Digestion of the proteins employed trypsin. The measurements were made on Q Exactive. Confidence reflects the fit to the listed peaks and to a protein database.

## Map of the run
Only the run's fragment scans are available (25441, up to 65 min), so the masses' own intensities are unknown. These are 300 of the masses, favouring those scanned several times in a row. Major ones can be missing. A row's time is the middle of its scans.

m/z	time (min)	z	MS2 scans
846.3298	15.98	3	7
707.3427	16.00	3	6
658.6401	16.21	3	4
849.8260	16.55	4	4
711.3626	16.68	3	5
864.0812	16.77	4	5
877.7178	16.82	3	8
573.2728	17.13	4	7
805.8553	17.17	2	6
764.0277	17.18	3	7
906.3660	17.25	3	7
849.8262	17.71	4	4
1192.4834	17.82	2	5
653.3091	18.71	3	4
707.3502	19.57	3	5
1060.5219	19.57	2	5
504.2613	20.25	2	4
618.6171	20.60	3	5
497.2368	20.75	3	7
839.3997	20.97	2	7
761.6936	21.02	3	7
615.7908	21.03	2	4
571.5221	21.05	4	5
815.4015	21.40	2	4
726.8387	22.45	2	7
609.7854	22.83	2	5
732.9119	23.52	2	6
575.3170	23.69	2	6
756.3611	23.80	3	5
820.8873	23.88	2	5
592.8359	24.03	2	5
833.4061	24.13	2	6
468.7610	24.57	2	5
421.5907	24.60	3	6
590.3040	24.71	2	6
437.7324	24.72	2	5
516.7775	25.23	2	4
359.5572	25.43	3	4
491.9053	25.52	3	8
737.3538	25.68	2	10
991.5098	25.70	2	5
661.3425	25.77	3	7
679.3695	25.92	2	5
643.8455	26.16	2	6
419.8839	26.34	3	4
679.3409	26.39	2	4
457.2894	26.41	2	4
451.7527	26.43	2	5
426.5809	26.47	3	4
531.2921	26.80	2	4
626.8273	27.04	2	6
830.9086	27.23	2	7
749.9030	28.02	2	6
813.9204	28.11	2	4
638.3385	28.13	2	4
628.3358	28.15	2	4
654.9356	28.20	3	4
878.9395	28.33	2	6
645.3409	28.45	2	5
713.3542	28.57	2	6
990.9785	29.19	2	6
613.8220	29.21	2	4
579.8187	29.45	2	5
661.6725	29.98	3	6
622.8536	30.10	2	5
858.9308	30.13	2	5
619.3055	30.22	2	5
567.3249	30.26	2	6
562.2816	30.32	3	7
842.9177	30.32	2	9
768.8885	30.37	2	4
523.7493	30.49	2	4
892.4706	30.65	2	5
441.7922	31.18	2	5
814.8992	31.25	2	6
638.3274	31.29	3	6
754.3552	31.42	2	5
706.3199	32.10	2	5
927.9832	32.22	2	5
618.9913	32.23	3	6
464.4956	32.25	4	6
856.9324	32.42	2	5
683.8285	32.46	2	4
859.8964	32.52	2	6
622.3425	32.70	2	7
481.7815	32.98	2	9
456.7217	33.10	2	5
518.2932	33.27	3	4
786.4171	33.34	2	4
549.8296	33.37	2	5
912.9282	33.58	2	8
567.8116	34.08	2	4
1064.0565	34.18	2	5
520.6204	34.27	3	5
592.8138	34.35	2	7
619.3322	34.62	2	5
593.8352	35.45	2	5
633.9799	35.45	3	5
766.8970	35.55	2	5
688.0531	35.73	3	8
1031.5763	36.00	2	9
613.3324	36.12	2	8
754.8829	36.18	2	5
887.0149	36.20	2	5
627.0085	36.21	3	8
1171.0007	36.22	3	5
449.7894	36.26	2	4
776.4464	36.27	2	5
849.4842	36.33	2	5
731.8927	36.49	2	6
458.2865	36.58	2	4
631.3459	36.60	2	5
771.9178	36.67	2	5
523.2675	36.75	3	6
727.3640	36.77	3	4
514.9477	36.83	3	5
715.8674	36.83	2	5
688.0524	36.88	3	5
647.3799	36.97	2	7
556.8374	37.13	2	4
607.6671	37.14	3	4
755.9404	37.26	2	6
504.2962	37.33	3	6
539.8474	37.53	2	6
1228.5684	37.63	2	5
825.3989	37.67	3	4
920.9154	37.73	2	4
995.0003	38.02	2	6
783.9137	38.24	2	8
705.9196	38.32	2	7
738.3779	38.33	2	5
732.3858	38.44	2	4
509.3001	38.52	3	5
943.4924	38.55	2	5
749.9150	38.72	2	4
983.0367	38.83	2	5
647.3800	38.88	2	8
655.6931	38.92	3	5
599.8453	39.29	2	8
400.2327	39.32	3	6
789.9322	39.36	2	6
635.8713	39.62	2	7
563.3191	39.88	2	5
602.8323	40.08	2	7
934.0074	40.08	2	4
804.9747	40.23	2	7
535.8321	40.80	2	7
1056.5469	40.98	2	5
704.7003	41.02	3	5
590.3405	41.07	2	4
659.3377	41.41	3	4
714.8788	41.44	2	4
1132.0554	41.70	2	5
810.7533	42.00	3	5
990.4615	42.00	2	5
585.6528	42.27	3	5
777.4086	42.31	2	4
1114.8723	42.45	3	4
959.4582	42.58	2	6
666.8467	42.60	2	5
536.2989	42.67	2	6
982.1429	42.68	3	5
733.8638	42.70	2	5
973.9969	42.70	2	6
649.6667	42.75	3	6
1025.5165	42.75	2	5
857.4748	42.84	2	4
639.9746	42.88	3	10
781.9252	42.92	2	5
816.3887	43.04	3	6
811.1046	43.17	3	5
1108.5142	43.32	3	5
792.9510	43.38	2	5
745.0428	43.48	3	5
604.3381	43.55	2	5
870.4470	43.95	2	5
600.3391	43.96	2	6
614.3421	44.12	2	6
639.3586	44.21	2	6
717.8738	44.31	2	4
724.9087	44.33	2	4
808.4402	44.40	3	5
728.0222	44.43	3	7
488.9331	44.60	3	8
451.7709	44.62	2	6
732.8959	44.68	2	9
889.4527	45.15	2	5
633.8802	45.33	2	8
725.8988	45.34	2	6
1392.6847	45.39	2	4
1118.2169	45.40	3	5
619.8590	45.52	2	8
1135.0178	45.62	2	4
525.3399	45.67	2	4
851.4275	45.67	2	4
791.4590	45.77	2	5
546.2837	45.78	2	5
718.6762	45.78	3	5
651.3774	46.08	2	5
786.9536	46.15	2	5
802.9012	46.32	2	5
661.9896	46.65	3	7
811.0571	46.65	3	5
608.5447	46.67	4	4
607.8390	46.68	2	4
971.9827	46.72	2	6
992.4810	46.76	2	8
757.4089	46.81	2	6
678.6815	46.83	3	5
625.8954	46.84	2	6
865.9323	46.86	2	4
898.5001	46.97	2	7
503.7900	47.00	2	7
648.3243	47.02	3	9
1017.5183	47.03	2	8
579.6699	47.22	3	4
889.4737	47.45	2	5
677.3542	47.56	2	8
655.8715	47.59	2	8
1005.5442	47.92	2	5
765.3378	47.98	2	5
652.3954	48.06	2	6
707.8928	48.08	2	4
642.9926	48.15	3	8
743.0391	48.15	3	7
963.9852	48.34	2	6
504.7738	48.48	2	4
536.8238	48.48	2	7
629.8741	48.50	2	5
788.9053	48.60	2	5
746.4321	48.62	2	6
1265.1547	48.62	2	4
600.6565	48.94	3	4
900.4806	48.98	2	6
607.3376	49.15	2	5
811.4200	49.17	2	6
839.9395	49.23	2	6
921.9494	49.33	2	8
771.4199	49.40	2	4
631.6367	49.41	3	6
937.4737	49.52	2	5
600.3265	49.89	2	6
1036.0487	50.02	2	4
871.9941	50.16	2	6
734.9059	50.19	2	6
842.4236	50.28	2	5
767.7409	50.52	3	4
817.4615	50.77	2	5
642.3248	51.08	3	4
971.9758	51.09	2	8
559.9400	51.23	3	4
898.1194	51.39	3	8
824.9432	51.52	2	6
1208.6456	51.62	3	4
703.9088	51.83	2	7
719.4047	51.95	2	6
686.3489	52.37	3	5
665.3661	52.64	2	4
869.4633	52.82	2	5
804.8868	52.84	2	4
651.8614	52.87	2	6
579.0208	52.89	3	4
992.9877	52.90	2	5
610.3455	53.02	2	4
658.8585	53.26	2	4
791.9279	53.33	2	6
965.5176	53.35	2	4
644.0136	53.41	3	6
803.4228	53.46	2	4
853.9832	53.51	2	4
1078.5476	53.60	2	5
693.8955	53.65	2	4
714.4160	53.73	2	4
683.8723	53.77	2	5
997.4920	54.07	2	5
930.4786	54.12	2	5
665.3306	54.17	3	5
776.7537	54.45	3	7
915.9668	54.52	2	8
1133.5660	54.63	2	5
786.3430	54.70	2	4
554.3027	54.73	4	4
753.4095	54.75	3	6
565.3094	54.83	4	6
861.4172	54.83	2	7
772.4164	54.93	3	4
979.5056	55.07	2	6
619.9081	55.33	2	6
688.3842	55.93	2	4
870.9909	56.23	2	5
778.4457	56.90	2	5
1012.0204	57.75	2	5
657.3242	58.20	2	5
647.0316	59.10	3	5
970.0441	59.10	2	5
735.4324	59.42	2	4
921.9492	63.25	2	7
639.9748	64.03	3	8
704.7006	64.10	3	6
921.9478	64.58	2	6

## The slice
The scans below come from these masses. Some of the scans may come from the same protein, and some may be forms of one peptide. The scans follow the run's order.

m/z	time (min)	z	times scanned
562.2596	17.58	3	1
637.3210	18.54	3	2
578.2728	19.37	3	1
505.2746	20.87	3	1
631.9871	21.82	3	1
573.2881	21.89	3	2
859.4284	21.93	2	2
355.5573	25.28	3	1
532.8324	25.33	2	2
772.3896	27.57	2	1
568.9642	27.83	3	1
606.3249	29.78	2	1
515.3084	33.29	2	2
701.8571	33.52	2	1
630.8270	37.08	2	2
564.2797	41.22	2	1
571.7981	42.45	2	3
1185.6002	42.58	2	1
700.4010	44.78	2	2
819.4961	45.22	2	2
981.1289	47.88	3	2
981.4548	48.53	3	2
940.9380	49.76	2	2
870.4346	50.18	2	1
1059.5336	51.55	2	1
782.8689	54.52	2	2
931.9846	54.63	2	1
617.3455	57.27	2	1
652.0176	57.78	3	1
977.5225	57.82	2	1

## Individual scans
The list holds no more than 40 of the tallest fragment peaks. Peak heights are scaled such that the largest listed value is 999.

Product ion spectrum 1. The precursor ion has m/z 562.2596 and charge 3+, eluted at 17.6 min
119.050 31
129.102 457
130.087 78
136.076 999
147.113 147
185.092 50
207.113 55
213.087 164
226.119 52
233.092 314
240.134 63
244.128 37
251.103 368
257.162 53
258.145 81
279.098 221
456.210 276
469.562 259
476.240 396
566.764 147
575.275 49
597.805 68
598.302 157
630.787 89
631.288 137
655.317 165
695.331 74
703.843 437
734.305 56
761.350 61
Possible identities:
* YDPDKDERPYMQK | 99%
Ions assigned:
119.050 31 ?
129.102 457 y_1-18
130.087 78 y_1-17
136.076 999 imm. Y
147.113 147 y_1
185.092 50 int(DP-28)
207.113 55 ?
213.087 164 int(DP)
226.119 52 ?
233.092 314 ?
240.134 63 ?
244.128 37 int(DK)
251.103 368 a_2
257.162 53 y_2-18
258.145 81 y_2-17
279.098 221 b_2
456.210 276 int(DPDK)
469.562 259 y_11(3+)
476.240 396 y_7(2+)
566.764 147 ?
575.275 49 ?
597.805 68 y_9(2+)
598.302 157 ?
630.787 89 ?
631.288 137 b_10-18(2+)
655.317 165 y_10(2+)
695.331 74 y_11-17(2+)
703.843 437 y_11(2+)
734.305 56 b_6
761.350 61 y_12(2+)

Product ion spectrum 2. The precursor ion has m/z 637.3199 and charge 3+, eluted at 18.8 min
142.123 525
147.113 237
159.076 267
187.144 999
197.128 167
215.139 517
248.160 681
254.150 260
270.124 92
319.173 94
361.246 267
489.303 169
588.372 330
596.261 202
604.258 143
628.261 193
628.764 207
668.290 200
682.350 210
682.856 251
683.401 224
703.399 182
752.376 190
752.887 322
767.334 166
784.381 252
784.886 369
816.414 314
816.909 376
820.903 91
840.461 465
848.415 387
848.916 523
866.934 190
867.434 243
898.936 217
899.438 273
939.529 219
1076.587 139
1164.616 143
Possible identities:
* ITGAGM[Oxidation]AESHVHDVQITK | 99%
Ions assigned:
142.123 525 ?
147.113 237 y_1
159.076 267 int(TG)
187.144 999 a_2
197.128 167 b_2-18
215.139 517 b_2
248.160 681 y_2
254.150 260 b_3-18
270.124 92 ?
319.173 94 ?
361.246 267 y_3
489.303 169 y_4
588.372 330 y_5
596.261 202 ?
604.258 143 ?
628.261 193 ?
628.764 207 ?
668.290 200 ?
682.350 210 y_12(2+)
682.856 251 y_12(2+) iso1
683.401 224 ?
703.399 182 y_6
752.376 190 ?
752.887 322 ?
767.334 166 ?
784.381 252 y_14(2+)
784.886 369 y_14(2+) iso1
816.414 314 y_16-64(2+)
816.909 376 y_16-64(2+) iso1
820.903 91 ?
840.461 465 y_7
848.415 387 y_16(2+)
848.916 523 y_16(2+) iso1
866.934 190 y_17-64(2+)
867.434 243 y_17-64(2+) iso1
898.936 217 y_17(2+)
899.438 273 y_17(2+) iso1
939.529 219 y_8
1076.587 139 y_9
1164.616 143 ?

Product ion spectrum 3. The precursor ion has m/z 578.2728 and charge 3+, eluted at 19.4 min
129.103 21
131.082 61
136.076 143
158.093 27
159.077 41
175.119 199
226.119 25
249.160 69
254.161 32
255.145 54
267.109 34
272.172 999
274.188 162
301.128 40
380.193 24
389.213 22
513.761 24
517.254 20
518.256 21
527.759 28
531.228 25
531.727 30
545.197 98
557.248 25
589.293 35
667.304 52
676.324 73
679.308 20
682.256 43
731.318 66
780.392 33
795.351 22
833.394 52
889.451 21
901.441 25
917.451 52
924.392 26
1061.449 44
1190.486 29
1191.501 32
Possible identities:
* SAIEHELHHYEDPR | 99%
Ions assigned:
129.103 21 ?
131.082 61 a_2
136.076 143 imm. Y
158.093 27 y_1-17
159.077 41 b_2
175.119 199 y_1
226.119 25 ?
249.160 69 ?
254.161 32 y_2-18
255.145 54 y_2-17
267.109 34 int(EH)
272.172 999 y_2
274.188 162 ?
301.128 40 int(HY)
380.193 24 int(IEH)
389.213 22 ?
513.761 24 ?
517.254 20 int(HELH)
518.256 21 ?
527.759 28 b_9(2+)
531.228 25 ?
531.727 30 ?
545.197 98 int(HYED)
557.248 25 ?
589.293 35 ?
667.304 52 b_6
676.324 73 ?
679.308 20 y_5
682.256 43 ?
731.318 66 b_12(2+)
780.392 33 b_7
795.351 22 ?
833.394 52 ?
889.451 21 a_8
901.441 25 ?
917.451 52 b_8
924.392 26 ?
1061.449 44 ?
1190.486 29 ?
1191.501 32 ?

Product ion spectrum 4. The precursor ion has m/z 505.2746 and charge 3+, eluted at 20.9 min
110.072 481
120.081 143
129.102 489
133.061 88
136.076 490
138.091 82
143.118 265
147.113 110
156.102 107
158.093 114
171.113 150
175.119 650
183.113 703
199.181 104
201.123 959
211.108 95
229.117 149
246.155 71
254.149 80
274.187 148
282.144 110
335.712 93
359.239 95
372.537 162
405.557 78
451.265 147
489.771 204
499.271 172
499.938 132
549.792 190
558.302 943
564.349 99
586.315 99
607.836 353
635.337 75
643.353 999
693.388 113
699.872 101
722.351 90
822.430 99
Possible identities:
* EVAVHREEIYLR | 99%
Ions assigned:
110.072 481 imm. H
120.081 143 ?
129.102 489 ?
133.061 88 ?
136.076 490 imm. Y
138.091 82 ?
143.118 265 int(VA-28)
147.113 110 ?
156.102 107 ?
158.093 114 y_1-17
171.113 150 int(VA)
175.119 650 y_1
183.113 703 ?
199.181 104 ?
201.123 959 a_2
211.108 95 b_2-18
229.117 149 b_2
246.155 71 ?
254.149 80 ?
274.187 148 ?
282.144 110 b_3-18
335.712 93 ?
359.239 95 ?
372.537 162 ?
405.557 78 y_9(3+)
451.265 147 y_3
489.771 204 y_7(2+)
499.271 172 p-18(3+)
499.938 132 ?
549.792 190 y_8-17(2+)
558.302 943 y_8(2+)
564.349 99 y_4
586.315 99 ?
607.836 353 y_9(2+)
635.337 75 ?
643.353 999 y_10(2+)
693.388 113 y_5
699.872 101 ?
722.351 90 ?
822.430 99 y_6

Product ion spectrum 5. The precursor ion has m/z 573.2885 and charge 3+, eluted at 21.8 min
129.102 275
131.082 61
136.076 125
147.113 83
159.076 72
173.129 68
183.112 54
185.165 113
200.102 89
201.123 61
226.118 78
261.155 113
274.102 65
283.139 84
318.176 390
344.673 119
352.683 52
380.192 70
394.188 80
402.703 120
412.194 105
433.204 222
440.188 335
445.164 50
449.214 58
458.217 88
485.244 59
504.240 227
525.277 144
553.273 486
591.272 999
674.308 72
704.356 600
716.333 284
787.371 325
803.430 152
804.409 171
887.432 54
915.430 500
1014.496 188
Possible identities:
* SSQHIYAQVISADGNK | 99%
Ions assigned:
129.102 275 y_1-18
131.082 61 y_2(2+)
136.076 125 imm. Y
147.113 83 y_1
159.076 72 int(SA)
173.129 68 int(IS-28)
183.112 54 int(IS-18)
185.165 113 ?
200.102 89 int(AQ)
201.123 61 int(IS)
226.118 78 ?
261.155 113 y_2
274.102 65 int(SAD)
283.139 84 ?
318.176 390 y_3
344.673 119 ?
352.683 52 y_7(2+)
380.192 70 ?
394.188 80 b_7(2+)
402.703 120 ?
412.194 105 a_4
433.204 222 y_4
440.188 335 b_4
445.164 50 ?
449.214 58 b_8-18(2+)
458.217 88 b_8(2+)
485.244 59 ?
504.240 227 y_5
525.277 144 a_5
553.273 486 b_5
591.272 999 y_6
674.308 72 ?
704.356 600 y_7
716.333 284 b_6
787.371 325 b_7
803.430 152 y_8
804.409 171 ?
887.432 54 a_8
915.430 500 b_8
1014.496 188 b_9

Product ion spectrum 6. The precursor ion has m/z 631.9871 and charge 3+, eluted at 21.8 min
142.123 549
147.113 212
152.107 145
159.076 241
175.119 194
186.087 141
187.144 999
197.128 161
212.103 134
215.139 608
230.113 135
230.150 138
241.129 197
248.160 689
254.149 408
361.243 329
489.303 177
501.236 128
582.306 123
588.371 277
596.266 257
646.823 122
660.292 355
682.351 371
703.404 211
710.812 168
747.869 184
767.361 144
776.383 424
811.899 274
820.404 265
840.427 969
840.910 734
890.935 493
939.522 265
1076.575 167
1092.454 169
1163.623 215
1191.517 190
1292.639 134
Compared with scan 2, the neutral mass is about 16.00 Da lighter. The peaks in common include that scan's y_2, y_3, y_4, y_5, y_6, y_8, y_9 and y_12(2+). Shifted by that mass, divided by the ion's charge: that scan's y_14(2+) to 776.383, y_17(2+) to 890.935.
Possible identities:
* ITGAGMAESHVHDVQITK | 99%
Ions assigned:
142.123 549 ?
147.113 212 y_1
152.107 145 ?
159.076 241 int(TG)
175.119 194 ?
186.087 141 int(GAG)
187.144 999 a_2
197.128 161 b_2-18
212.103 134 int(TGA-18)
215.139 608 b_2
230.113 135 int(TGA)
230.150 138 y_2-18
241.129 197 ?
248.160 689 y_2
254.149 408 b_3-18
361.243 329 y_3
489.303 177 y_4
501.236 128 ?
582.306 123 y_10(2+)
588.371 277 y_5
596.266 257 ?
646.823 122 y_11(2+)
660.292 355 ?
682.351 371 y_12(2+)
703.404 211 y_6
710.812 168 ?
747.869 184 y_13(2+)
767.361 144 b_15(2+)
776.383 424 y_14(2+)
811.899 274 y_15(2+)
820.404 265 ?
840.427 969 ?
840.910 734 ?
890.935 493 y_17(2+)
939.522 265 y_8
1076.575 167 y_9
1092.454 169 ?
1163.623 215 y_10
1191.517 190 ?
1292.639 134 ?

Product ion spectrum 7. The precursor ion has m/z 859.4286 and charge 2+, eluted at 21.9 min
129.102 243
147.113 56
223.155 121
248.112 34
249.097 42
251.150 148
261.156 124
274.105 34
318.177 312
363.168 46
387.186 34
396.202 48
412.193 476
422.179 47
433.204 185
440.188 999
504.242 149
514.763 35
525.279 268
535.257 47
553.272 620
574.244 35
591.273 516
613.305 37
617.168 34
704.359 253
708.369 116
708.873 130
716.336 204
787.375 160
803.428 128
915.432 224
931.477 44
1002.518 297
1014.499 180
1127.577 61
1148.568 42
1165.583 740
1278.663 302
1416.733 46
Same neutral mass as scan 5, at another charge and at about the same time. Recurring here: that scan's y_1, y_2, y_3, y_4, y_5, y_6, y_7 and y_8.
Possible identities:
* SSQHIYAQVISADGNK | 99%
Ions assigned:
129.102 243 y_1-18
147.113 56 y_1
223.155 121 int(HI-28)
248.112 34 ?
249.097 42 ?
251.150 148 int(HI)
261.156 124 y_2
274.105 34 int(SAD)
318.177 312 y_3
363.168 46 int(YAQ)
387.186 34 int(ISAD)
396.202 48 ?
412.193 476 a_4
422.179 47 b_4-18
433.204 185 y_4
440.188 999 b_4
504.242 149 y_5
514.763 35 ?
525.279 268 a_5
535.257 47 b_5-18
553.272 620 b_5
574.244 35 y_6-17
591.273 516 y_6
613.305 37 ?
617.168 34 ?
704.359 253 y_7
708.369 116 y_13(2+)
708.873 130 y_13(2+) iso1
716.336 204 b_6
787.375 160 b_7
803.428 128 y_8
915.432 224 b_8
931.477 44 y_9
1002.518 297 y_10
1014.499 180 b_9
1127.577 61 b_10
1148.568 42 y_11-17
1165.583 740 y_11
1278.663 302 y_12
1416.733 46 ?

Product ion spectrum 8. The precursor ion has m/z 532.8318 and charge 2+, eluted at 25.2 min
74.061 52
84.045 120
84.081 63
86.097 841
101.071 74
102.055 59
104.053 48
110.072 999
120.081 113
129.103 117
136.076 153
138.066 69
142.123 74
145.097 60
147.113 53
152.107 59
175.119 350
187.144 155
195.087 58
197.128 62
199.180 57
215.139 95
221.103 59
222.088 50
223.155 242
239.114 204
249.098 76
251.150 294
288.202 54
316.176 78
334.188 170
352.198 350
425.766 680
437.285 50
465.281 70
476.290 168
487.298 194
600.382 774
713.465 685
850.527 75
Possible identities:
* LTHLLQALR | 99%
Ions assigned:
74.061 52 imm. T
84.045 120 imm. Q-17
84.081 63 ?
86.097 841 imm. L/I
101.071 74 imm. Q
102.055 59 ?
104.053 48 ?
110.072 999 imm. H
120.081 113 ?
129.103 117 ?
136.076 153 ?
138.066 69 ?
142.123 74 ?
145.097 60 ?
147.113 53 ?
152.107 59 ?
175.119 350 y_1
187.144 155 a_2
195.087 58 ?
197.128 62 b_2-18
199.180 57 ?
215.139 95 b_2
221.103 59 int(TH-18)
222.088 50 ?
223.155 242 int(HL-28)
239.114 204 int(TH)
249.098 76 ?
251.150 294 int(HL)
288.202 54 y_2
316.176 78 ?
334.188 170 b_3-18
352.198 350 b_3
425.766 680 y_7(2+)
437.285 50 a_4
465.281 70 b_4
476.290 168 y_8(2+)
487.298 194 y_4
600.382 774 y_5
713.465 685 y_6
850.527 75 y_7

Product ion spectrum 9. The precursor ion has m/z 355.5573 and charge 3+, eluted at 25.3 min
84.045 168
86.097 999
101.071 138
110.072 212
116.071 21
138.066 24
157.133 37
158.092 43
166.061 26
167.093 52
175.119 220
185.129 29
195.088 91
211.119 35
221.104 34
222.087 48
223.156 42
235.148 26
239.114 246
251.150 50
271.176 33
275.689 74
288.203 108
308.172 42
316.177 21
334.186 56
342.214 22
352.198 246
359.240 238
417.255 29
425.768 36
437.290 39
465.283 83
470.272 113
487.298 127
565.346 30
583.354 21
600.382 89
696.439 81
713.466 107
The same neutral mass as scan 8, in a different charge state and at about the same time. Recurring here: that scan's b_3, b_4, y_1, y_2, y_4, y_5, y_6 and y_7(2+).
Possible identities:
* LTHLLQALR | 99%
Ions assigned:
84.045 168 imm. Q-17
86.097 999 imm. L/I
101.071 138 imm. Q
110.072 212 imm. H
116.071 21 ?
138.066 24 ?
157.133 37 int(AL-28)
158.092 43 y_1-17
166.061 26 ?
167.093 52 ?
175.119 220 y_1
185.129 29 int(AL)
195.088 91 ?
211.119 35 int(TH-28)
221.104 34 int(TH-18)
222.087 48 ?
223.156 42 int(HL-28)
235.148 26 ?
239.114 246 int(TH)
251.150 50 int(HL)
271.176 33 y_2-17
275.689 74 ?
288.203 108 y_2
308.172 42 ?
316.177 21 ?
334.186 56 b_3-18
342.214 22 y_3-17
352.198 246 b_3
359.240 238 y_3
417.255 29 y_7-17(2+)
425.768 36 y_7(2+)
437.290 39 a_4
465.283 83 b_4
470.272 113 y_4-17
487.298 127 y_4
565.346 30 ?
583.354 21 y_5-17
600.382 89 y_5
696.439 81 y_6-17
713.466 107 y_6

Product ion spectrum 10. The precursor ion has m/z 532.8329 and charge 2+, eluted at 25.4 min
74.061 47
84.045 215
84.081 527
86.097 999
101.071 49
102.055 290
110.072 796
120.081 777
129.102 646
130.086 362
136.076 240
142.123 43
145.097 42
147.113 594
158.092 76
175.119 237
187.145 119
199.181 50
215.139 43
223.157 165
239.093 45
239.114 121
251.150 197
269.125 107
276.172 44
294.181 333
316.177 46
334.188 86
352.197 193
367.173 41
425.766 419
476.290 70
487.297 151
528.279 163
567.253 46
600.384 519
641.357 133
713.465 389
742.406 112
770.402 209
The same neutral mass as scan 9, at another charge and at about the same time. Shared peaks include scan 9's b_3, y_1, y_4, y_5, y_6 and y_7(2+).
Possible identities:
* LTHLLQALR | 99%
Ions assigned:
74.061 47 imm. T
84.045 215 imm. Q-17
84.081 527 ?
86.097 999 imm. L/I
101.071 49 imm. Q
102.055 290 ?
110.072 796 imm. H
120.081 777 ?
129.102 646 ?
130.086 362 ?
136.076 240 ?
142.123 43 ?
145.097 42 ?
147.113 594 ?
158.092 76 y_1-17
175.119 237 y_1
187.145 119 a_2
199.181 50 ?
215.139 43 b_2
223.157 165 int(HL-28)
239.093 45 ?
239.114 121 int(TH)
251.150 197 int(HL)
269.125 107 ?
276.172 44 ?
294.181 333 ?
316.177 46 ?
334.188 86 b_3-18
352.197 193 b_3
367.173 41 ?
425.766 419 y_7(2+)
476.290 70 y_8(2+)
487.297 151 y_4
528.279 163 ?
567.253 46 ?
600.384 519 y_5
641.357 133 ?
713.465 389 y_6
742.406 112 ?
770.402 209 ?

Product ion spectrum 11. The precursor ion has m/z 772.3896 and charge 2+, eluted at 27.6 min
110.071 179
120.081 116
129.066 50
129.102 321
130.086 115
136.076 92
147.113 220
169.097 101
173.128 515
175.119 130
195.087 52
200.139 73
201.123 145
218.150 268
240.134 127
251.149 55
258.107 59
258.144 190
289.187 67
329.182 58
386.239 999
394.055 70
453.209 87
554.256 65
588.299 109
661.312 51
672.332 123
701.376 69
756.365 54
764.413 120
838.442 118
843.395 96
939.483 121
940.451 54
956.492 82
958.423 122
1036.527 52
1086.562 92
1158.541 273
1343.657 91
Possible identities:
* SIGAEFTHISDPAAK | 99%
Ions assigned:
110.071 179 imm. H
120.081 116 imm. F
129.066 50 int(GA)
129.102 321 y_1-18
130.086 115 y_1-17
136.076 92 ?
147.113 220 y_1
169.097 101 int(PA)
173.128 515 a_2
175.119 130 ?
195.087 52 ?
200.139 73 y_2-18
201.123 145 b_2
218.150 268 y_2
240.134 127 b_3-18
251.149 55 int(HI)
258.107 59 int(GAE)
258.144 190 b_3
289.187 67 y_3
329.182 58 b_4
386.239 999 y_4
394.055 70 ?
453.209 87 int(HISD)
554.256 65 ?
588.299 109 y_6
661.312 51 ?
672.332 123 y_13(2+)
701.376 69 y_7
756.365 54 ?
764.413 120 ?
838.442 118 y_8
843.395 96 b_8
939.483 121 y_9
940.451 54 ?
956.492 82 ?
958.423 122 ?
1036.527 52 ?
1086.562 92 y_10
1158.541 273 b_11
1343.657 91 y_13

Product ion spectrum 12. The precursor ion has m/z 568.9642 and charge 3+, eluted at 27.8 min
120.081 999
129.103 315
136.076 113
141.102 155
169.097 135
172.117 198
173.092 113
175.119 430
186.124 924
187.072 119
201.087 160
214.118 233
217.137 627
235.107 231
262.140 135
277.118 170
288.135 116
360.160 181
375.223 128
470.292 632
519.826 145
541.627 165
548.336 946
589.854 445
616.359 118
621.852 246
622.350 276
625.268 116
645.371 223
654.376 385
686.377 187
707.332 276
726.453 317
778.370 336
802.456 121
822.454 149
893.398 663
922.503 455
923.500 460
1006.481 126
Possible identities:
* EGFEM[Oxidation]GVGRPEVIIR | 99%
Ions assigned:
120.081 999 imm. F
129.103 315 ?
136.076 113 ?
141.102 155 ?
169.097 135 ?
172.117 198 ?
173.092 113 ?
175.119 430 y_1
186.124 924 ?
187.072 119 b_2
201.087 160 ?
214.118 233 int(GVG)
217.137 627 ?
235.107 231 ?
262.140 135 ?
277.118 170 ?
288.135 116 ?
360.160 181 ?
375.223 128 ?
470.292 632 y_8(2+)
519.826 145 y_9(2+)
541.627 165 ?
548.336 946 y_10(2+)
589.854 445 y_11-64(2+)
616.359 118 ?
621.852 246 y_11(2+)
622.350 276 y_11(2+) iso1
625.268 116 ?
645.371 223 ?
654.376 385 y_12-64(2+)
686.377 187 y_12(2+)
707.332 276 ?
726.453 317 y_6
778.370 336 ?
802.456 121 ?
822.454 149 ?
893.398 663 ?
922.503 455 ?
923.500 460 ?
1006.481 126 ?

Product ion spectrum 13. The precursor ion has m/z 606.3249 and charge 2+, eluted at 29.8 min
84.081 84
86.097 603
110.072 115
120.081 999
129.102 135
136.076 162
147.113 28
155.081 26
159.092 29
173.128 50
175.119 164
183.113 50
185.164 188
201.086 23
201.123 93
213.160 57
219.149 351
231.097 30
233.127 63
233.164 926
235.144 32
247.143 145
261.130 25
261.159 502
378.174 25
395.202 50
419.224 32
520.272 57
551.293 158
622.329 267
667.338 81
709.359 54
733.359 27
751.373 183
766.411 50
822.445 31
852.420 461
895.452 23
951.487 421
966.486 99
Possible identities:
* FIVTEAGVGYR | 99%
Ions assigned:
84.081 84 ?
86.097 603 imm. L/I
110.072 115 ?
120.081 999 imm. F
129.102 135 ?
136.076 162 imm. Y
147.113 28 ?
155.081 26 ?
159.092 29 ?
173.128 50 int(VT-28)
175.119 164 y_1
183.113 50 int(VT-18)
185.164 188 int(IV-28)
201.086 23 int(EA)
201.123 93 int(VT)
213.160 57 int(IV)
219.149 351 ?
231.097 30 int(TE)
233.127 63 ?
233.164 926 a_2
235.144 32 ?
247.143 145 ?
261.130 25 ?
261.159 502 b_2
378.174 25 y_3-17
395.202 50 y_3
419.224 32 ?
520.272 57 ?
551.293 158 y_5
622.329 267 y_6
667.338 81 ?
709.359 54 ?
733.359 27 y_7-18
751.373 183 y_7
766.411 50 ?
822.445 31 ?
852.420 461 y_8
895.452 23 ?
951.487 421 y_9
966.486 99 ?

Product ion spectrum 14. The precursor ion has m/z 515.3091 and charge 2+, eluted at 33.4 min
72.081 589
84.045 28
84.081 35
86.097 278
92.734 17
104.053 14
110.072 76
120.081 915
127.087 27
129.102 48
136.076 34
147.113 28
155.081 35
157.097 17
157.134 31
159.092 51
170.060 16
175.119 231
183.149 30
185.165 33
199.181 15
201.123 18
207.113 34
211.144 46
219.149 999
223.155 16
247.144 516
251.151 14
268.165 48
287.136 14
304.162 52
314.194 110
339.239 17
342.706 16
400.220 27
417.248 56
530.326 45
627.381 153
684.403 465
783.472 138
Possible identities:
* VFVGPLIER | 99%
Ions assigned:
72.081 589 imm. V
84.045 28 imm. E-18
84.081 35 ?
86.097 278 imm. L/I
92.734 17 ?
104.053 14 ?
110.072 76 ?
120.081 915 imm. F
127.087 27 int(GP-28)
129.102 48 int(VG-28)
136.076 34 ?
147.113 28 ?
155.081 35 int(GP)
157.097 17 int(VG)
157.134 31 ?
159.092 51 ?
170.060 16 ?
175.119 231 y_1
183.149 30 int(PL-28)
185.165 33 ?
199.181 15 ?
201.123 18 ?
207.113 34 ?
211.144 46 int(PL)
219.149 999 a_2
223.155 16 ?
247.144 516 b_2
251.151 14 ?
268.165 48 int(GPL)
287.136 14 y_2-17
304.162 52 y_2
314.194 110 y_5(2+)
339.239 17 ?
342.706 16 y_6(2+)
400.220 27 y_3-17
417.248 56 y_3
530.326 45 y_4
627.381 153 y_5
684.403 465 y_6
783.472 138 y_7

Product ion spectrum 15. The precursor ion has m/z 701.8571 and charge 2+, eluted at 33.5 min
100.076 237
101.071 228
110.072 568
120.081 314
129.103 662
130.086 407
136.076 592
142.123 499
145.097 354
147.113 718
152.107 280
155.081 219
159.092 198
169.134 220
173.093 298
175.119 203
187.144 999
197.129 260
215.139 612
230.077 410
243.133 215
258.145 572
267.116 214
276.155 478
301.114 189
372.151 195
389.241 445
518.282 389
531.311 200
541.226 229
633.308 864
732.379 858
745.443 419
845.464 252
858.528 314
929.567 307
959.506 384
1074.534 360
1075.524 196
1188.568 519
Possible identities:
* LTNDNLVDELEK | 99%
Ions assigned:
100.076 237 ?
101.071 228 ?
110.072 568 ?
120.081 314 ?
129.103 662 y_1-18
130.086 407 y_1-17
136.076 592 ?
142.123 499 ?
145.097 354 ?
147.113 718 y_1
152.107 280 ?
155.081 219 ?
159.092 198 ?
169.134 220 ?
173.093 298 ?
175.119 203 ?
187.144 999 a_2
197.129 260 b_2-18
215.139 612 b_2
230.077 410 int(ND)
243.133 215 int(EL)
258.145 572 y_2-18
267.116 214 ?
276.155 478 y_2
301.114 189 ?
372.151 195 ?
389.241 445 y_3
518.282 389 y_4
531.311 200 ?
541.226 229 b_5-17
633.308 864 y_5
732.379 858 y_6
745.443 419 ?
845.464 252 y_7
858.528 314 ?
929.567 307 ?
959.506 384 y_8
1074.534 360 y_9
1075.524 196 ?
1188.568 519 y_10

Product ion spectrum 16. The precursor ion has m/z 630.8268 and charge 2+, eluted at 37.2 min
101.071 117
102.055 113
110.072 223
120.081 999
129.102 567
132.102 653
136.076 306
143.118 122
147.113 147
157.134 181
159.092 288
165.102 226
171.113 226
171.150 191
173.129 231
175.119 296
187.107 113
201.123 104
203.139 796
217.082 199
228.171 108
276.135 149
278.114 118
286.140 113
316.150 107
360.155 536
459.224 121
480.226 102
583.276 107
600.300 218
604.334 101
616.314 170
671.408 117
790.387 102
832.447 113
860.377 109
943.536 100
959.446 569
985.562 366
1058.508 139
Possible identities:
* VKENEPFDVAL | 99%
Ions assigned:
101.071 117 ?
102.055 113 imm. E
110.072 223 ?
120.081 999 imm. F
129.102 567 ?
132.102 653 y_1
136.076 306 ?
143.118 122 ?
147.113 147 ?
157.134 181 ?
159.092 288 ?
165.102 226 ?
171.113 226 ?
171.150 191 ?
173.129 231 ?
175.119 296 ?
187.107 113 ?
201.123 104 ?
203.139 796 y_2
217.082 199 ?
228.171 108 b_2
276.135 149 ?
278.114 118 ?
286.140 113 int(DVA)
316.150 107 ?
360.155 536 int(PFD)
459.224 121 int(PFDV)
480.226 102 b_8(2+)
583.276 107 b_5-17
600.300 218 b_5
604.334 101 ?
616.314 170 ?
671.408 117 ?
790.387 102 ?
832.447 113 ?
860.377 109 ?
943.536 100 ?
959.446 569 b_8
985.562 366 ?
1058.508 139 b_9

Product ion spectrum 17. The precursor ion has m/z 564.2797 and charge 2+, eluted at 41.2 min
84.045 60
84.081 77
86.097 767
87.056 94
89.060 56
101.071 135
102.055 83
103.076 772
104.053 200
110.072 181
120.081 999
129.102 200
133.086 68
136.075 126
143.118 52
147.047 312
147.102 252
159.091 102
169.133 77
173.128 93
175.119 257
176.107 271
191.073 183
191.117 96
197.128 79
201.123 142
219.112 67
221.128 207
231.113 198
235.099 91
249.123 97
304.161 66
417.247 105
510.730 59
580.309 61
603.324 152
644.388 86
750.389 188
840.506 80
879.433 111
Possible identities:
* FTEFWIER | 99%
Ions assigned:
84.045 60 imm. E-18
84.081 77 ?
86.097 767 imm. L/I
87.056 94 ?
89.060 56 ?
101.071 135 ?
102.055 83 imm. E
103.076 772 ?
104.053 200 ?
110.072 181 ?
120.081 999 imm. F
129.102 200 ?
133.086 68 ?
136.075 126 ?
143.118 52 ?
147.047 312 ?
147.102 252 ?
159.091 102 imm. W
169.133 77 ?
173.128 93 ?
175.119 257 y_1
176.107 271 ?
191.073 183 ?
191.117 96 ?
197.128 79 ?
201.123 142 ?
219.112 67 ?
221.128 207 a_2
231.113 198 b_2-18
235.099 91 ?
249.123 97 b_2
304.161 66 y_2
417.247 105 y_3
510.730 59 ?
580.309 61 ?
603.324 152 y_4
644.388 86 ?
750.389 188 y_5
840.506 80 ?
879.433 111 y_6

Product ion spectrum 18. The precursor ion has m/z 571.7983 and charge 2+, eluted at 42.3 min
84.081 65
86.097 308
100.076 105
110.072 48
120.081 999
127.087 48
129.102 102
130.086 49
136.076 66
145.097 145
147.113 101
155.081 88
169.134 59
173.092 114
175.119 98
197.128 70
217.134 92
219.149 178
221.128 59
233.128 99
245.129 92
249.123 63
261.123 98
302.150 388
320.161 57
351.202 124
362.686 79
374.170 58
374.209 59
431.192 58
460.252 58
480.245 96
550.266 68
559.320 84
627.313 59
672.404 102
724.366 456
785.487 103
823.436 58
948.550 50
Possible identities:
* ATFVPFEGFK | 99%
Ions assigned:
84.081 65 imm. K-17
86.097 308 ?
100.076 105 ?
110.072 48 ?
120.081 999 imm. F
127.087 48 ?
129.102 102 y_1-18
130.086 49 y_1-17
136.076 66 ?
145.097 145 a_2
147.113 101 y_1
155.081 88 b_2-18
169.134 59 int(VP-28)
173.092 114 b_2
175.119 98 ?
197.128 70 int(VP)
217.134 92 int(PF-28)
219.149 178 ?
221.128 59 int(TF-28)
233.128 99 ?
245.129 92 int(PF)
249.123 63 int(TF)
261.123 98 ?
302.150 388 b_3-18
320.161 57 b_3
351.202 124 y_3
362.686 79 y_6(2+)
374.170 58 int(PFE)
374.209 59 ?
431.192 58 int(PFEG)
460.252 58 ?
480.245 96 y_4
550.266 68 ?
559.320 84 ?
627.313 59 y_5
672.404 102 ?
724.366 456 y_6
785.487 103 ?
823.436 58 y_7
948.550 50 ?

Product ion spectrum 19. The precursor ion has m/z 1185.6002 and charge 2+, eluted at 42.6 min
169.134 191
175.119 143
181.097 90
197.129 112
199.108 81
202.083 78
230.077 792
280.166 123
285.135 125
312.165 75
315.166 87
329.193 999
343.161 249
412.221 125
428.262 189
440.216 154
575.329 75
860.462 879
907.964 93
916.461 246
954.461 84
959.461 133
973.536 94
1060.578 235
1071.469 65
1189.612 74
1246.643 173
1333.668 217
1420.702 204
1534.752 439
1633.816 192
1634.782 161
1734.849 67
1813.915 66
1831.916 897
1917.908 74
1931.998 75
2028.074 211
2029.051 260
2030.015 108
Possible identities:
* DNIPVPTVNSSGESLPSTFVPGR | 99%
Ions assigned:
169.134 191 int(PV-28)
175.119 143 y_1
181.097 90 int(PT-18)
197.129 112 int(PV)
199.108 81 int(PT)
202.083 78 a_2
230.077 792 b_2
280.166 123 ?
285.135 125 ?
312.165 75 y_3-17
315.166 87 a_3
329.193 999 y_3
343.161 249 b_3
412.221 125 a_4
428.262 189 y_4
440.216 154 b_4
575.329 75 y_5
860.462 879 y_8
907.964 93 ?
916.461 246 y_18(2+)
954.461 84 ?
959.461 133 ?
973.536 94 ?
1060.578 235 y_10
1071.469 65 ?
1189.612 74 y_11
1246.643 173 y_12
1333.668 217 y_13
1420.702 204 y_14
1534.752 439 y_15
1633.816 192 y_16
1634.782 161 ?
1734.849 67 y_17
1813.915 66 y_18-18
1831.916 897 y_18
1917.908 74 ?
1931.998 75 ?
2028.074 211 ?
2029.051 260 ?
2030.015 108 ?

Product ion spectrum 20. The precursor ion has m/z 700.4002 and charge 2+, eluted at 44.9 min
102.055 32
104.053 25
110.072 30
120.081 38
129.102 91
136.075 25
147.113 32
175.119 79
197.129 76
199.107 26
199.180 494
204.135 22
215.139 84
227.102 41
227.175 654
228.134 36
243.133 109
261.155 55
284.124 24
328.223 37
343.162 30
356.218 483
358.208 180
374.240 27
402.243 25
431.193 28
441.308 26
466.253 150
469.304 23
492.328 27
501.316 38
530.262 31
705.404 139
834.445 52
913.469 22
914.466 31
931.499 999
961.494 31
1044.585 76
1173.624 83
Possible identities:
* LLELPEGFVVQR | 99%
Ions assigned:
102.055 32 imm. E
104.053 25 ?
110.072 30 ?
120.081 38 imm. F
129.102 91 ?
136.075 25 ?
147.113 32 ?
175.119 79 y_1
197.129 76 ?
199.107 26 int(PE-28)
199.180 494 a_2
204.135 22 ?
215.139 84 int(LE-28)
227.102 41 int(PE)
227.175 654 b_2
228.134 36 int(VQ)
243.133 109 int(LE)
261.155 55 ?
284.124 24 int(PEG)
328.223 37 a_3
343.162 30 ?
356.218 483 b_3
358.208 180 ?
374.240 27 ?
402.243 25 y_3
431.193 28 int(PEGF)
441.308 26 a_4
466.253 150 y_8(2+)
469.304 23 b_4
492.328 27 ?
501.316 38 y_4
530.262 31 int(PEGFV)
705.404 139 y_6
834.445 52 y_7
913.469 22 ?
914.466 31 y_8-17
931.499 999 y_8
961.494 31 ?
1044.585 76 y_9
1173.624 83 y_10

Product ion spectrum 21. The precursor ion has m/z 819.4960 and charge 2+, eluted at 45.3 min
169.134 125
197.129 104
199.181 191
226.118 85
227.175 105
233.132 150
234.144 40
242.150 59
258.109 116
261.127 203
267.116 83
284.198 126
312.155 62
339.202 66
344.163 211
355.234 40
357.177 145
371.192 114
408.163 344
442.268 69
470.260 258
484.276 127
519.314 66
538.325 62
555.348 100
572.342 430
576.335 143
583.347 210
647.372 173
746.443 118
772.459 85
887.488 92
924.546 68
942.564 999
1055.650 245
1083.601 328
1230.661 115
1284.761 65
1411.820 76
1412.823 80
Possible identities:
* LLGAEVIPVVAGTGTLK | 99%
Ions assigned:
169.134 125 int(PV-28)
197.129 104 int(PV)
199.181 191 a_2
226.118 85 ?
227.175 105 b_2
233.132 150 ?
234.144 40 ?
242.150 59 int(LGA)
258.109 116 int(GAE)
261.127 203 ?
267.116 83 ?
284.198 126 b_3
312.155 62 ?
339.202 66 ?
344.163 211 ?
355.234 40 b_4
357.177 145 int(GAEV)
371.192 114 int(LGAE)
408.163 344 ?
442.268 69 ?
470.260 258 ?
484.276 127 b_5
519.314 66 y_5
538.325 62 ?
555.348 100 a_6
572.342 430 ?
576.335 143 y_6
583.347 210 b_6
647.372 173 y_7
746.443 118 y_8
772.459 85 ?
887.488 92 ?
924.546 68 y_10-18
942.564 999 y_10
1055.650 245 y_11
1083.601 328 ?
1230.661 115 ?
1284.761 65 ?
1411.820 76 y_15
1412.823 80 y_15 iso1
Probably mixed in: M[Oxidation]LM[Oxidation]FPVDSLPQLSK (2+), giving 234.144 [y_2] | 261.127 [b_2] | 408.163 [b_3] | 572.342 [y_5] | 772.459 [y_7] | 887.488 [y_8] | 1083.601 [y_10]

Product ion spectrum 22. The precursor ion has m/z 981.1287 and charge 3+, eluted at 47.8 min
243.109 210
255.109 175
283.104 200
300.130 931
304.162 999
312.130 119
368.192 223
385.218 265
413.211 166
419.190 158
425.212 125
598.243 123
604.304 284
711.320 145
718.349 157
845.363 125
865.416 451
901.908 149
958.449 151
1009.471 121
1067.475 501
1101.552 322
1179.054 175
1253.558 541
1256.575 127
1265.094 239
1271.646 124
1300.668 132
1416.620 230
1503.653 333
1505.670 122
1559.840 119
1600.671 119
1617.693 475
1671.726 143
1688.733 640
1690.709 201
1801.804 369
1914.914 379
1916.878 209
Possible identities:
* NAGGIGDGGNTILLANSYWSDFNGKDER | 99%
Ions assigned:
243.109 210 b_3
255.109 175 ?
283.104 200 b_4-17
300.130 931 b_4
304.162 999 y_2
312.130 119 ?
368.192 223 ?
385.218 265 a_5
413.211 166 b_5
419.190 158 y_3
425.212 125 ?
598.243 123 ?
604.304 284 y_5
711.320 145 ?
718.349 157 y_6
845.363 125 ?
865.416 451 y_7
901.908 149 ?
958.449 151 ?
1009.471 121 b_12-18
1067.475 501 y_9
1101.552 322 ?
1179.054 175 y_21(2+)
1253.558 541 y_10
1256.575 127 y_23-17(2+)
1265.094 239 y_23(2+)
1271.646 124 ?
1300.668 132 ?
1416.620 230 y_11
1503.653 333 y_12
1505.670 122 ?
1559.840 119 ?
1600.671 119 y_13-17
1617.693 475 y_13
1671.726 143 ?
1688.733 640 y_14
1690.709 201 ?
1801.804 369 y_15
1914.914 379 y_16
1916.878 209 ?

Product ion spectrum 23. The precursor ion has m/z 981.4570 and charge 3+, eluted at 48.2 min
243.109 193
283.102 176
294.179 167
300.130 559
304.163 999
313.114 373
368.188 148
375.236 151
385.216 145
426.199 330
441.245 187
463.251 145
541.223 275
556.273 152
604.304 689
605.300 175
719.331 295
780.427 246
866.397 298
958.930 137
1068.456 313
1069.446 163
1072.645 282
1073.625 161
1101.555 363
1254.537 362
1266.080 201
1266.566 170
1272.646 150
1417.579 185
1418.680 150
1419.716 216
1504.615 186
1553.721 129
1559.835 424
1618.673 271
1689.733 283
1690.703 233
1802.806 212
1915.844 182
Against scan 22, the neutral mass is about 0.98 Da heavier. Recurring here: that scan's b_3, b_4, y_2 and y_5. Shifted by that mass: that scan's y_6 to 719.331, y_7 to 866.397, y_9 to 1068.456, y_10 to 1254.537, y_11 to 1417.579.
Possible identities:
* NAGGIGDGGNTILLANSYWSDFN[Deamidated]GKDER | 90%
Ions assigned:
243.109 193 b_3
283.102 176 b_4-17
294.179 167 ?
300.130 559 b_4
304.163 999 y_2
313.114 373 ?
368.188 148 ?
375.236 151 ?
385.216 145 ?
426.199 330 ?
441.245 187 ?
463.251 145 ?
541.223 275 ?
556.273 152 ?
604.304 689 y_5
605.300 175 ?
719.331 295 y_6
780.427 246 ?
866.397 298 y_7
958.930 137 ?
1068.456 313 y_9
1069.446 163 ?
1072.645 282 ?
1073.625 161 ?
1101.555 363 ?
1254.537 362 y_10
1266.080 201 ?
1266.566 170 ?
1272.646 150 ?
1417.579 185 y_11
1418.680 150 ?
1419.716 216 ?
1504.615 186 y_12
1553.721 129 ?
1559.835 424 ?
1618.673 271 y_13
1689.733 283 y_14
1690.703 233 ?
1802.806 212 y_15
1915.844 182 ?

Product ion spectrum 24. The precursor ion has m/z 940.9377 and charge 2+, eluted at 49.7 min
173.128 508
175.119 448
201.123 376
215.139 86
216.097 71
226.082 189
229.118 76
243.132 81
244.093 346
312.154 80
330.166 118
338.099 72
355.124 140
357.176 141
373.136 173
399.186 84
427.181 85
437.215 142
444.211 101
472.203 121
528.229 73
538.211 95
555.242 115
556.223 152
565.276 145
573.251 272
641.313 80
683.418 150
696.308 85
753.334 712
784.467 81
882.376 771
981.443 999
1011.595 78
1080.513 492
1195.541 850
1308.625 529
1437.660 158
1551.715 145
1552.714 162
Possible identities: no confident match

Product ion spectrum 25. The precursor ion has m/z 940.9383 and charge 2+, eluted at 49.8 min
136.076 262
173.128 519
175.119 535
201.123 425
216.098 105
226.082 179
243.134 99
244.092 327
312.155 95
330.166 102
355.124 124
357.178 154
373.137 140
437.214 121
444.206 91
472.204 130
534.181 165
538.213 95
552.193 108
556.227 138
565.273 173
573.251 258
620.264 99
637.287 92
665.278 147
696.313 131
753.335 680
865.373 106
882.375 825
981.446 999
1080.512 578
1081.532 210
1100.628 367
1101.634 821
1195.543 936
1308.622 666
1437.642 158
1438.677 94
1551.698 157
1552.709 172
Possible identities: none found

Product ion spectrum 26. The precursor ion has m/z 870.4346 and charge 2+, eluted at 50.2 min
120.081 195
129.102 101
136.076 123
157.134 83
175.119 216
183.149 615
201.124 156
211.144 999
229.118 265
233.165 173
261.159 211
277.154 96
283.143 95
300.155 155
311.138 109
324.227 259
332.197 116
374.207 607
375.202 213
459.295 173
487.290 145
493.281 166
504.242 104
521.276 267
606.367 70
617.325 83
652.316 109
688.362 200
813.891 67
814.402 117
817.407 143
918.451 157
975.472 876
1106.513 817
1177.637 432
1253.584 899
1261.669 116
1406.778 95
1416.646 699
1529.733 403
Possible identities:
* IPLYFMGTEALEAER | 99%
Ions assigned:
120.081 195 imm. F
129.102 101 ?
136.076 123 imm. Y
157.134 83 ?
175.119 216 y_1
183.149 615 a_2
201.124 156 ?
211.144 999 b_2
229.118 265 ?
233.165 173 ?
261.159 211 ?
277.154 96 int(LY)
283.143 95 int(YF-28)
300.155 155 ?
311.138 109 int(YF)
324.227 259 b_3
332.197 116 ?
374.207 607 int(PLY)
375.202 213 y_3
459.295 173 a_4
487.290 145 b_4
493.281 166 ?
504.242 104 y_4
521.276 267 int(PLYF)
606.367 70 ?
617.325 83 y_5
652.316 109 int(PLYFM)
688.362 200 y_6
813.891 67 y_14(2+)
814.402 117 ?
817.407 143 y_7
918.451 157 y_8
975.472 876 y_9
1106.513 817 y_10
1177.637 432 ?
1253.584 899 y_11
1261.669 116 ?
1406.778 95 ?
1416.646 699 y_12
1529.733 403 y_13

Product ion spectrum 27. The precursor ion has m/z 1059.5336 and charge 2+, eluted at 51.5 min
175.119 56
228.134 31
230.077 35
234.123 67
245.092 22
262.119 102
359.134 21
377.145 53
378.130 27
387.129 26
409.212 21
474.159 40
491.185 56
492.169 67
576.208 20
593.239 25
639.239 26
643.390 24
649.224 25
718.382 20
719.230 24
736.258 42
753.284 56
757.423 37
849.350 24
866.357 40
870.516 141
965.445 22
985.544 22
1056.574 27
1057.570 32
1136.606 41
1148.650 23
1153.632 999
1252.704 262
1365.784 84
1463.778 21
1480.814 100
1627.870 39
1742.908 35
Possible identities:
* NFNDFDIVPADLNGQAVLR | 99%
Ions assigned:
175.119 56 y_1
228.134 31 int(LN)
230.077 35 int(ND)
234.123 67 a_2
245.092 22 b_2-17
262.119 102 b_2
359.134 21 b_3-17
377.145 53 int(FND)
378.130 27 int(DFD)
387.129 26 ?
409.212 21 ?
474.159 40 b_4-17
491.185 56 b_4
492.169 67 int(NDFD)
576.208 20 ?
593.239 25 ?
639.239 26 ?
643.390 24 y_6
649.224 25 ?
718.382 20 ?
719.230 24 ?
736.258 42 b_6-17
753.284 56 b_6
757.423 37 ?
849.350 24 b_7-17
866.357 40 ?
870.516 141 y_8
965.445 22 b_8
985.544 22 y_9
1056.574 27 y_10
1057.570 32 y_10 iso1
1136.606 41 y_11-17
1148.650 23 ?
1153.632 999 y_11
1252.704 262 y_12
1365.784 84 y_13
1463.778 21 y_14-17
1480.814 100 y_14
1627.870 39 y_15
1742.908 35 y_16

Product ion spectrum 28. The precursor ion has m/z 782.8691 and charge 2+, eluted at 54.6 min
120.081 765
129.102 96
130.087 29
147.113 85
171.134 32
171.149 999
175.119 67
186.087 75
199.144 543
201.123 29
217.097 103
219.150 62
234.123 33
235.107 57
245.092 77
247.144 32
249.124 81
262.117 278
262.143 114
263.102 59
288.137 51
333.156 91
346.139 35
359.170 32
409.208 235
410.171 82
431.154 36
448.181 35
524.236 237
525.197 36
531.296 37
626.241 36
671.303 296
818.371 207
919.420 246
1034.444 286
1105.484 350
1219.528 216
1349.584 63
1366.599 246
Possible identities:
* VVFNADTFFDFDK | 99%
Ions assigned:
120.081 765 imm. F
129.102 96 y_1-18
130.087 29 y_1-17
147.113 85 y_1
171.134 32 ?
171.149 999 a_2
175.119 67 ?
186.087 75 int(NA)
199.144 543 b_2
201.123 29 ?
217.097 103 ?
219.150 62 int(VF-28)
234.123 33 int(FN-28)
235.107 57 int(FD-28)
245.092 77 ?
247.144 32 int(VF)
249.124 81 int(TF)
262.117 278 int(FN)
262.143 114 y_2
263.102 59 int(FD)
288.137 51 ?
333.156 91 int(FNA)
346.139 35 ?
359.170 32 ?
409.208 235 y_3
410.171 82 int(FFD)
431.154 36 ?
448.181 35 int(FNAD)
524.236 237 y_4
525.197 36 int(FDFD)
531.296 37 b_5
626.241 36 ?
671.303 296 y_5
818.371 207 y_6
919.420 246 y_7
1034.444 286 y_8
1105.484 350 y_9
1219.528 216 y_10
1349.584 63 ?
1366.599 246 y_11

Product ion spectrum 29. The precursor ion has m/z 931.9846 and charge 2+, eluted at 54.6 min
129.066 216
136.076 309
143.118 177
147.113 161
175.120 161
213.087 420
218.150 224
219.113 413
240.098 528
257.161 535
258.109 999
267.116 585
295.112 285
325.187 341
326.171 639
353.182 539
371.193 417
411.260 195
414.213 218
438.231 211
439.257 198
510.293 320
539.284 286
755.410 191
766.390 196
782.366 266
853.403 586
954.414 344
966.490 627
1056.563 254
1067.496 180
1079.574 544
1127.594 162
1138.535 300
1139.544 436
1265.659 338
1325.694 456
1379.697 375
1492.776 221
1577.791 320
Possible identities:
* EQILNWLLANETYQK | 99%
Ions assigned:
129.066 216 ?
136.076 309 imm. Y
143.118 177 ?
147.113 161 y_1
175.120 161 ?
213.087 420 ?
218.150 224 ?
219.113 413 ?
240.098 528 b_2-18
257.161 535 y_2-18
258.109 999 b_2
267.116 585 ?
295.112 285 ?
325.187 341 ?
326.171 639 ?
353.182 539 b_3-18
371.193 417 b_3
411.260 195 ?
414.213 218 int(LNW)
438.231 211 y_3
439.257 198 ?
510.293 320 ?
539.284 286 y_4
755.410 191 ?
766.390 196 b_6-18
782.366 266 y_6
853.403 586 y_7
954.414 344 ?
966.490 627 y_8
1056.563 254 ?
1067.496 180 ?
1079.574 544 y_9
1127.594 162 ?
1138.535 300 ?
1139.544 436 ?
1265.659 338 y_10
1325.694 456 ?
1379.697 375 y_11
1492.776 221 y_12
1577.791 320 ?
Probably mixed in: YMAGDPTAGMLSGGFLFK (2+), giving 295.112 [b_2] | 755.410 [y_7] | 1056.563 [y_10] | 1127.594 [y_11] | 1325.694 [y_13]

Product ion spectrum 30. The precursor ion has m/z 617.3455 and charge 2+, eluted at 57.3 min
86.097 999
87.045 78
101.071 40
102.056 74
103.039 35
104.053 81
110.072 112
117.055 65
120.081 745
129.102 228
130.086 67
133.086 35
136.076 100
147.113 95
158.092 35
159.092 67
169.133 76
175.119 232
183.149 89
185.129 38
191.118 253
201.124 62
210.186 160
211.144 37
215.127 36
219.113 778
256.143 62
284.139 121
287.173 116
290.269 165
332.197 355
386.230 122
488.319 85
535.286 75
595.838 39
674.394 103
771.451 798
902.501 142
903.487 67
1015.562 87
Possible identities:
* FALMPWLTVR | 99%
Ions assigned:
86.097 999 imm. L/I
87.045 78 ?
101.071 40 ?
102.056 74 ?
103.039 35 ?
104.053 81 imm. M
110.072 112 ?
117.055 65 ?
120.081 745 imm. F
129.102 228 ?
130.086 67 ?
133.086 35 ?
136.076 100 ?
147.113 95 ?
158.092 35 y_1-17
159.092 67 imm. W
169.133 76 ?
175.119 232 y_1
183.149 89 ?
185.129 38 int(AL)
191.118 253 a_2
201.124 62 int(TV)
210.186 160 ?
211.144 37 ?
215.127 36 ?
219.113 778 b_2
256.143 62 int(PW-28)
284.139 121 int(PW)
287.173 116 ?
290.269 165 ?
332.197 355 b_3
386.230 122 y_6(2+)
488.319 85 y_4
535.286 75 ?
595.838 39 ?
674.394 103 y_5
771.451 798 y_6
902.501 142 ?
903.487 67 ?
1015.562 87 ?

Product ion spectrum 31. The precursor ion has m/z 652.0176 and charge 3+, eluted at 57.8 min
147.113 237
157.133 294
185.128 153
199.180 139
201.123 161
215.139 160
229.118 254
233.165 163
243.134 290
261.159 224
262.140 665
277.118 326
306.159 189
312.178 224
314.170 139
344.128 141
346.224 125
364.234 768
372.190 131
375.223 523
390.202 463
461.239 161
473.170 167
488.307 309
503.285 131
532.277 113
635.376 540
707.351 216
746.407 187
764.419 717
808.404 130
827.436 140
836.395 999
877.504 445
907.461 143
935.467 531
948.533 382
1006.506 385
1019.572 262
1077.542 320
Possible identities:
* LLHPMDEVAAIEFLIDK | 99%
Ions assigned:
147.113 237 y_1
157.133 294 int(AI-28)
185.128 153 int(AI)
199.180 139 a_2
201.123 161 int(EV-28)
215.139 160 int(IE-28)
229.118 254 int(EV)
233.165 163 int(FL-28)
243.134 290 int(IE)
261.159 224 int(FL)
262.140 665 y_2
277.118 326 int(EF)
306.159 189 ?
312.178 224 ?
314.170 139 int(AIE)
344.128 141 int(PMD)
346.224 125 b_3-18
364.234 768 b_3
372.190 131 int(IEF-18)
375.223 523 y_3
390.202 463 int(IEF)
461.239 161 int(AIEF)
473.170 167 int(PMDE)
488.307 309 y_4
503.285 131 int(IEFL)
532.277 113 ?
635.376 540 y_5
707.351 216 b_6
746.407 187 y_6-18
764.419 717 y_6
808.404 130 a_7
827.436 140 ?
836.395 999 b_7
877.504 445 y_7
907.461 143 ?
935.467 531 b_8
948.533 382 y_8
1006.506 385 b_9
1019.572 262 y_9
1077.542 320 b_10

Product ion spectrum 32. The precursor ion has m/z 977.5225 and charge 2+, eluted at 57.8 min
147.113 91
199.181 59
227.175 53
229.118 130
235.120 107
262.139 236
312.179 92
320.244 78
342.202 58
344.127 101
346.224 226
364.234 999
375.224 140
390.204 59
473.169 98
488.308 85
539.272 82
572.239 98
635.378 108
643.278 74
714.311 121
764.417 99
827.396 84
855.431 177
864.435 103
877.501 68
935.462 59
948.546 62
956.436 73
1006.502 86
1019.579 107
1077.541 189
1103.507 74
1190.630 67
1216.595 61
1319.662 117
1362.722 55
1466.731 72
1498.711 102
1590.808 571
The same neutral mass as scan 31, in a different charge state and at about the same time. Shared peaks include scan 31's y_2, y_3, y_4, y_5, y_6, y_7, y_8 and y_9.
Possible identities:
* LLHPMDEVAAIEFLIDK | 99%
Ions assigned:
147.113 91 y_1
199.181 59 a_2
227.175 53 b_2
229.118 130 int(EV)
235.120 107 int(HP)
262.139 236 y_2
312.179 92 ?
320.244 78 ?
342.202 58 int(LID)
344.127 101 int(PMD)
346.224 226 b_3-18
364.234 999 b_3
375.224 140 y_3
390.204 59 int(IEF)
473.169 98 int(PMDE)
488.308 85 y_4
539.272 82 b_10(2+)
572.239 98 int(PMDEV)
635.378 108 y_5
643.278 74 int(PMDEVA)
714.311 121 ?
764.417 99 y_6
827.396 84 ?
855.431 177 y_15-18(2+)
864.435 103 y_15(2+)
877.501 68 y_7
935.462 59 b_8
948.546 62 y_8
956.436 73 ?
1006.502 86 b_9
1019.579 107 y_9
1077.541 189 b_10
1103.507 74 ?
1190.630 67 b_11
1216.595 61 ?
1319.662 117 b_12
1362.722 55 y_12
1466.731 72 b_13
1498.711 102 ?
1590.808 571 y_14

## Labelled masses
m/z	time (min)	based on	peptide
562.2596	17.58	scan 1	YDPDKDERPYMQK
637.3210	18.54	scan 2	ITGAGM[Oxidation]AESHVHDVQITK
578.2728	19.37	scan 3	SAIEHELHHYEDPR
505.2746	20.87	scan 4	EVAVHREEIYLR
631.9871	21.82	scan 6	ITGAGMAESHVHDVQITK
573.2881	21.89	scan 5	SSQHIYAQVISADGNK
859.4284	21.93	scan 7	SSQHIYAQVISADGNK
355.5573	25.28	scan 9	LTHLLQALR
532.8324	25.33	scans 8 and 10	LTHLLQALR
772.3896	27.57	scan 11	SIGAEFTHISDPAAK
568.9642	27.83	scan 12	EGFEM[Oxidation]GVGRPEVIIR
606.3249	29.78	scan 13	FIVTEAGVGYR
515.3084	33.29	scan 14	VFVGPLIER
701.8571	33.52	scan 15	LTNDNLVDELEK
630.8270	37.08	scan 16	VKENEPFDVAL
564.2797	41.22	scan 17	FTEFWIER
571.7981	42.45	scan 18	ATFVPFEGFK
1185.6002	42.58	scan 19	DNIPVPTVNSSGESLPSTFVPGR
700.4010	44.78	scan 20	LLELPEGFVVQR
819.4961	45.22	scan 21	LLGAEVIPVVAGTGTLK
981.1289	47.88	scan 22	NAGGIGDGGNTILLANSYWSDFNGKDER
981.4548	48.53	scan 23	NAGGIGDGGNTILLANSYWSDFN[Deamidated]GKDER
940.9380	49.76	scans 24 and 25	unknown
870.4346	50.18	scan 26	IPLYFMGTEALEAER
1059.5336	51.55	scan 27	NFNDFDIVPADLNGQAVLR
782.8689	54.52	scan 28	VVFNADTFFDFDK
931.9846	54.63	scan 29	EQILNWLLANETYQK
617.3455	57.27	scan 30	FALMPWLTVR
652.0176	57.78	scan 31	LLHPMDEVAAIEFLIDK
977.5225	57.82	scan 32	LLHPMDEVAAIEFLIDK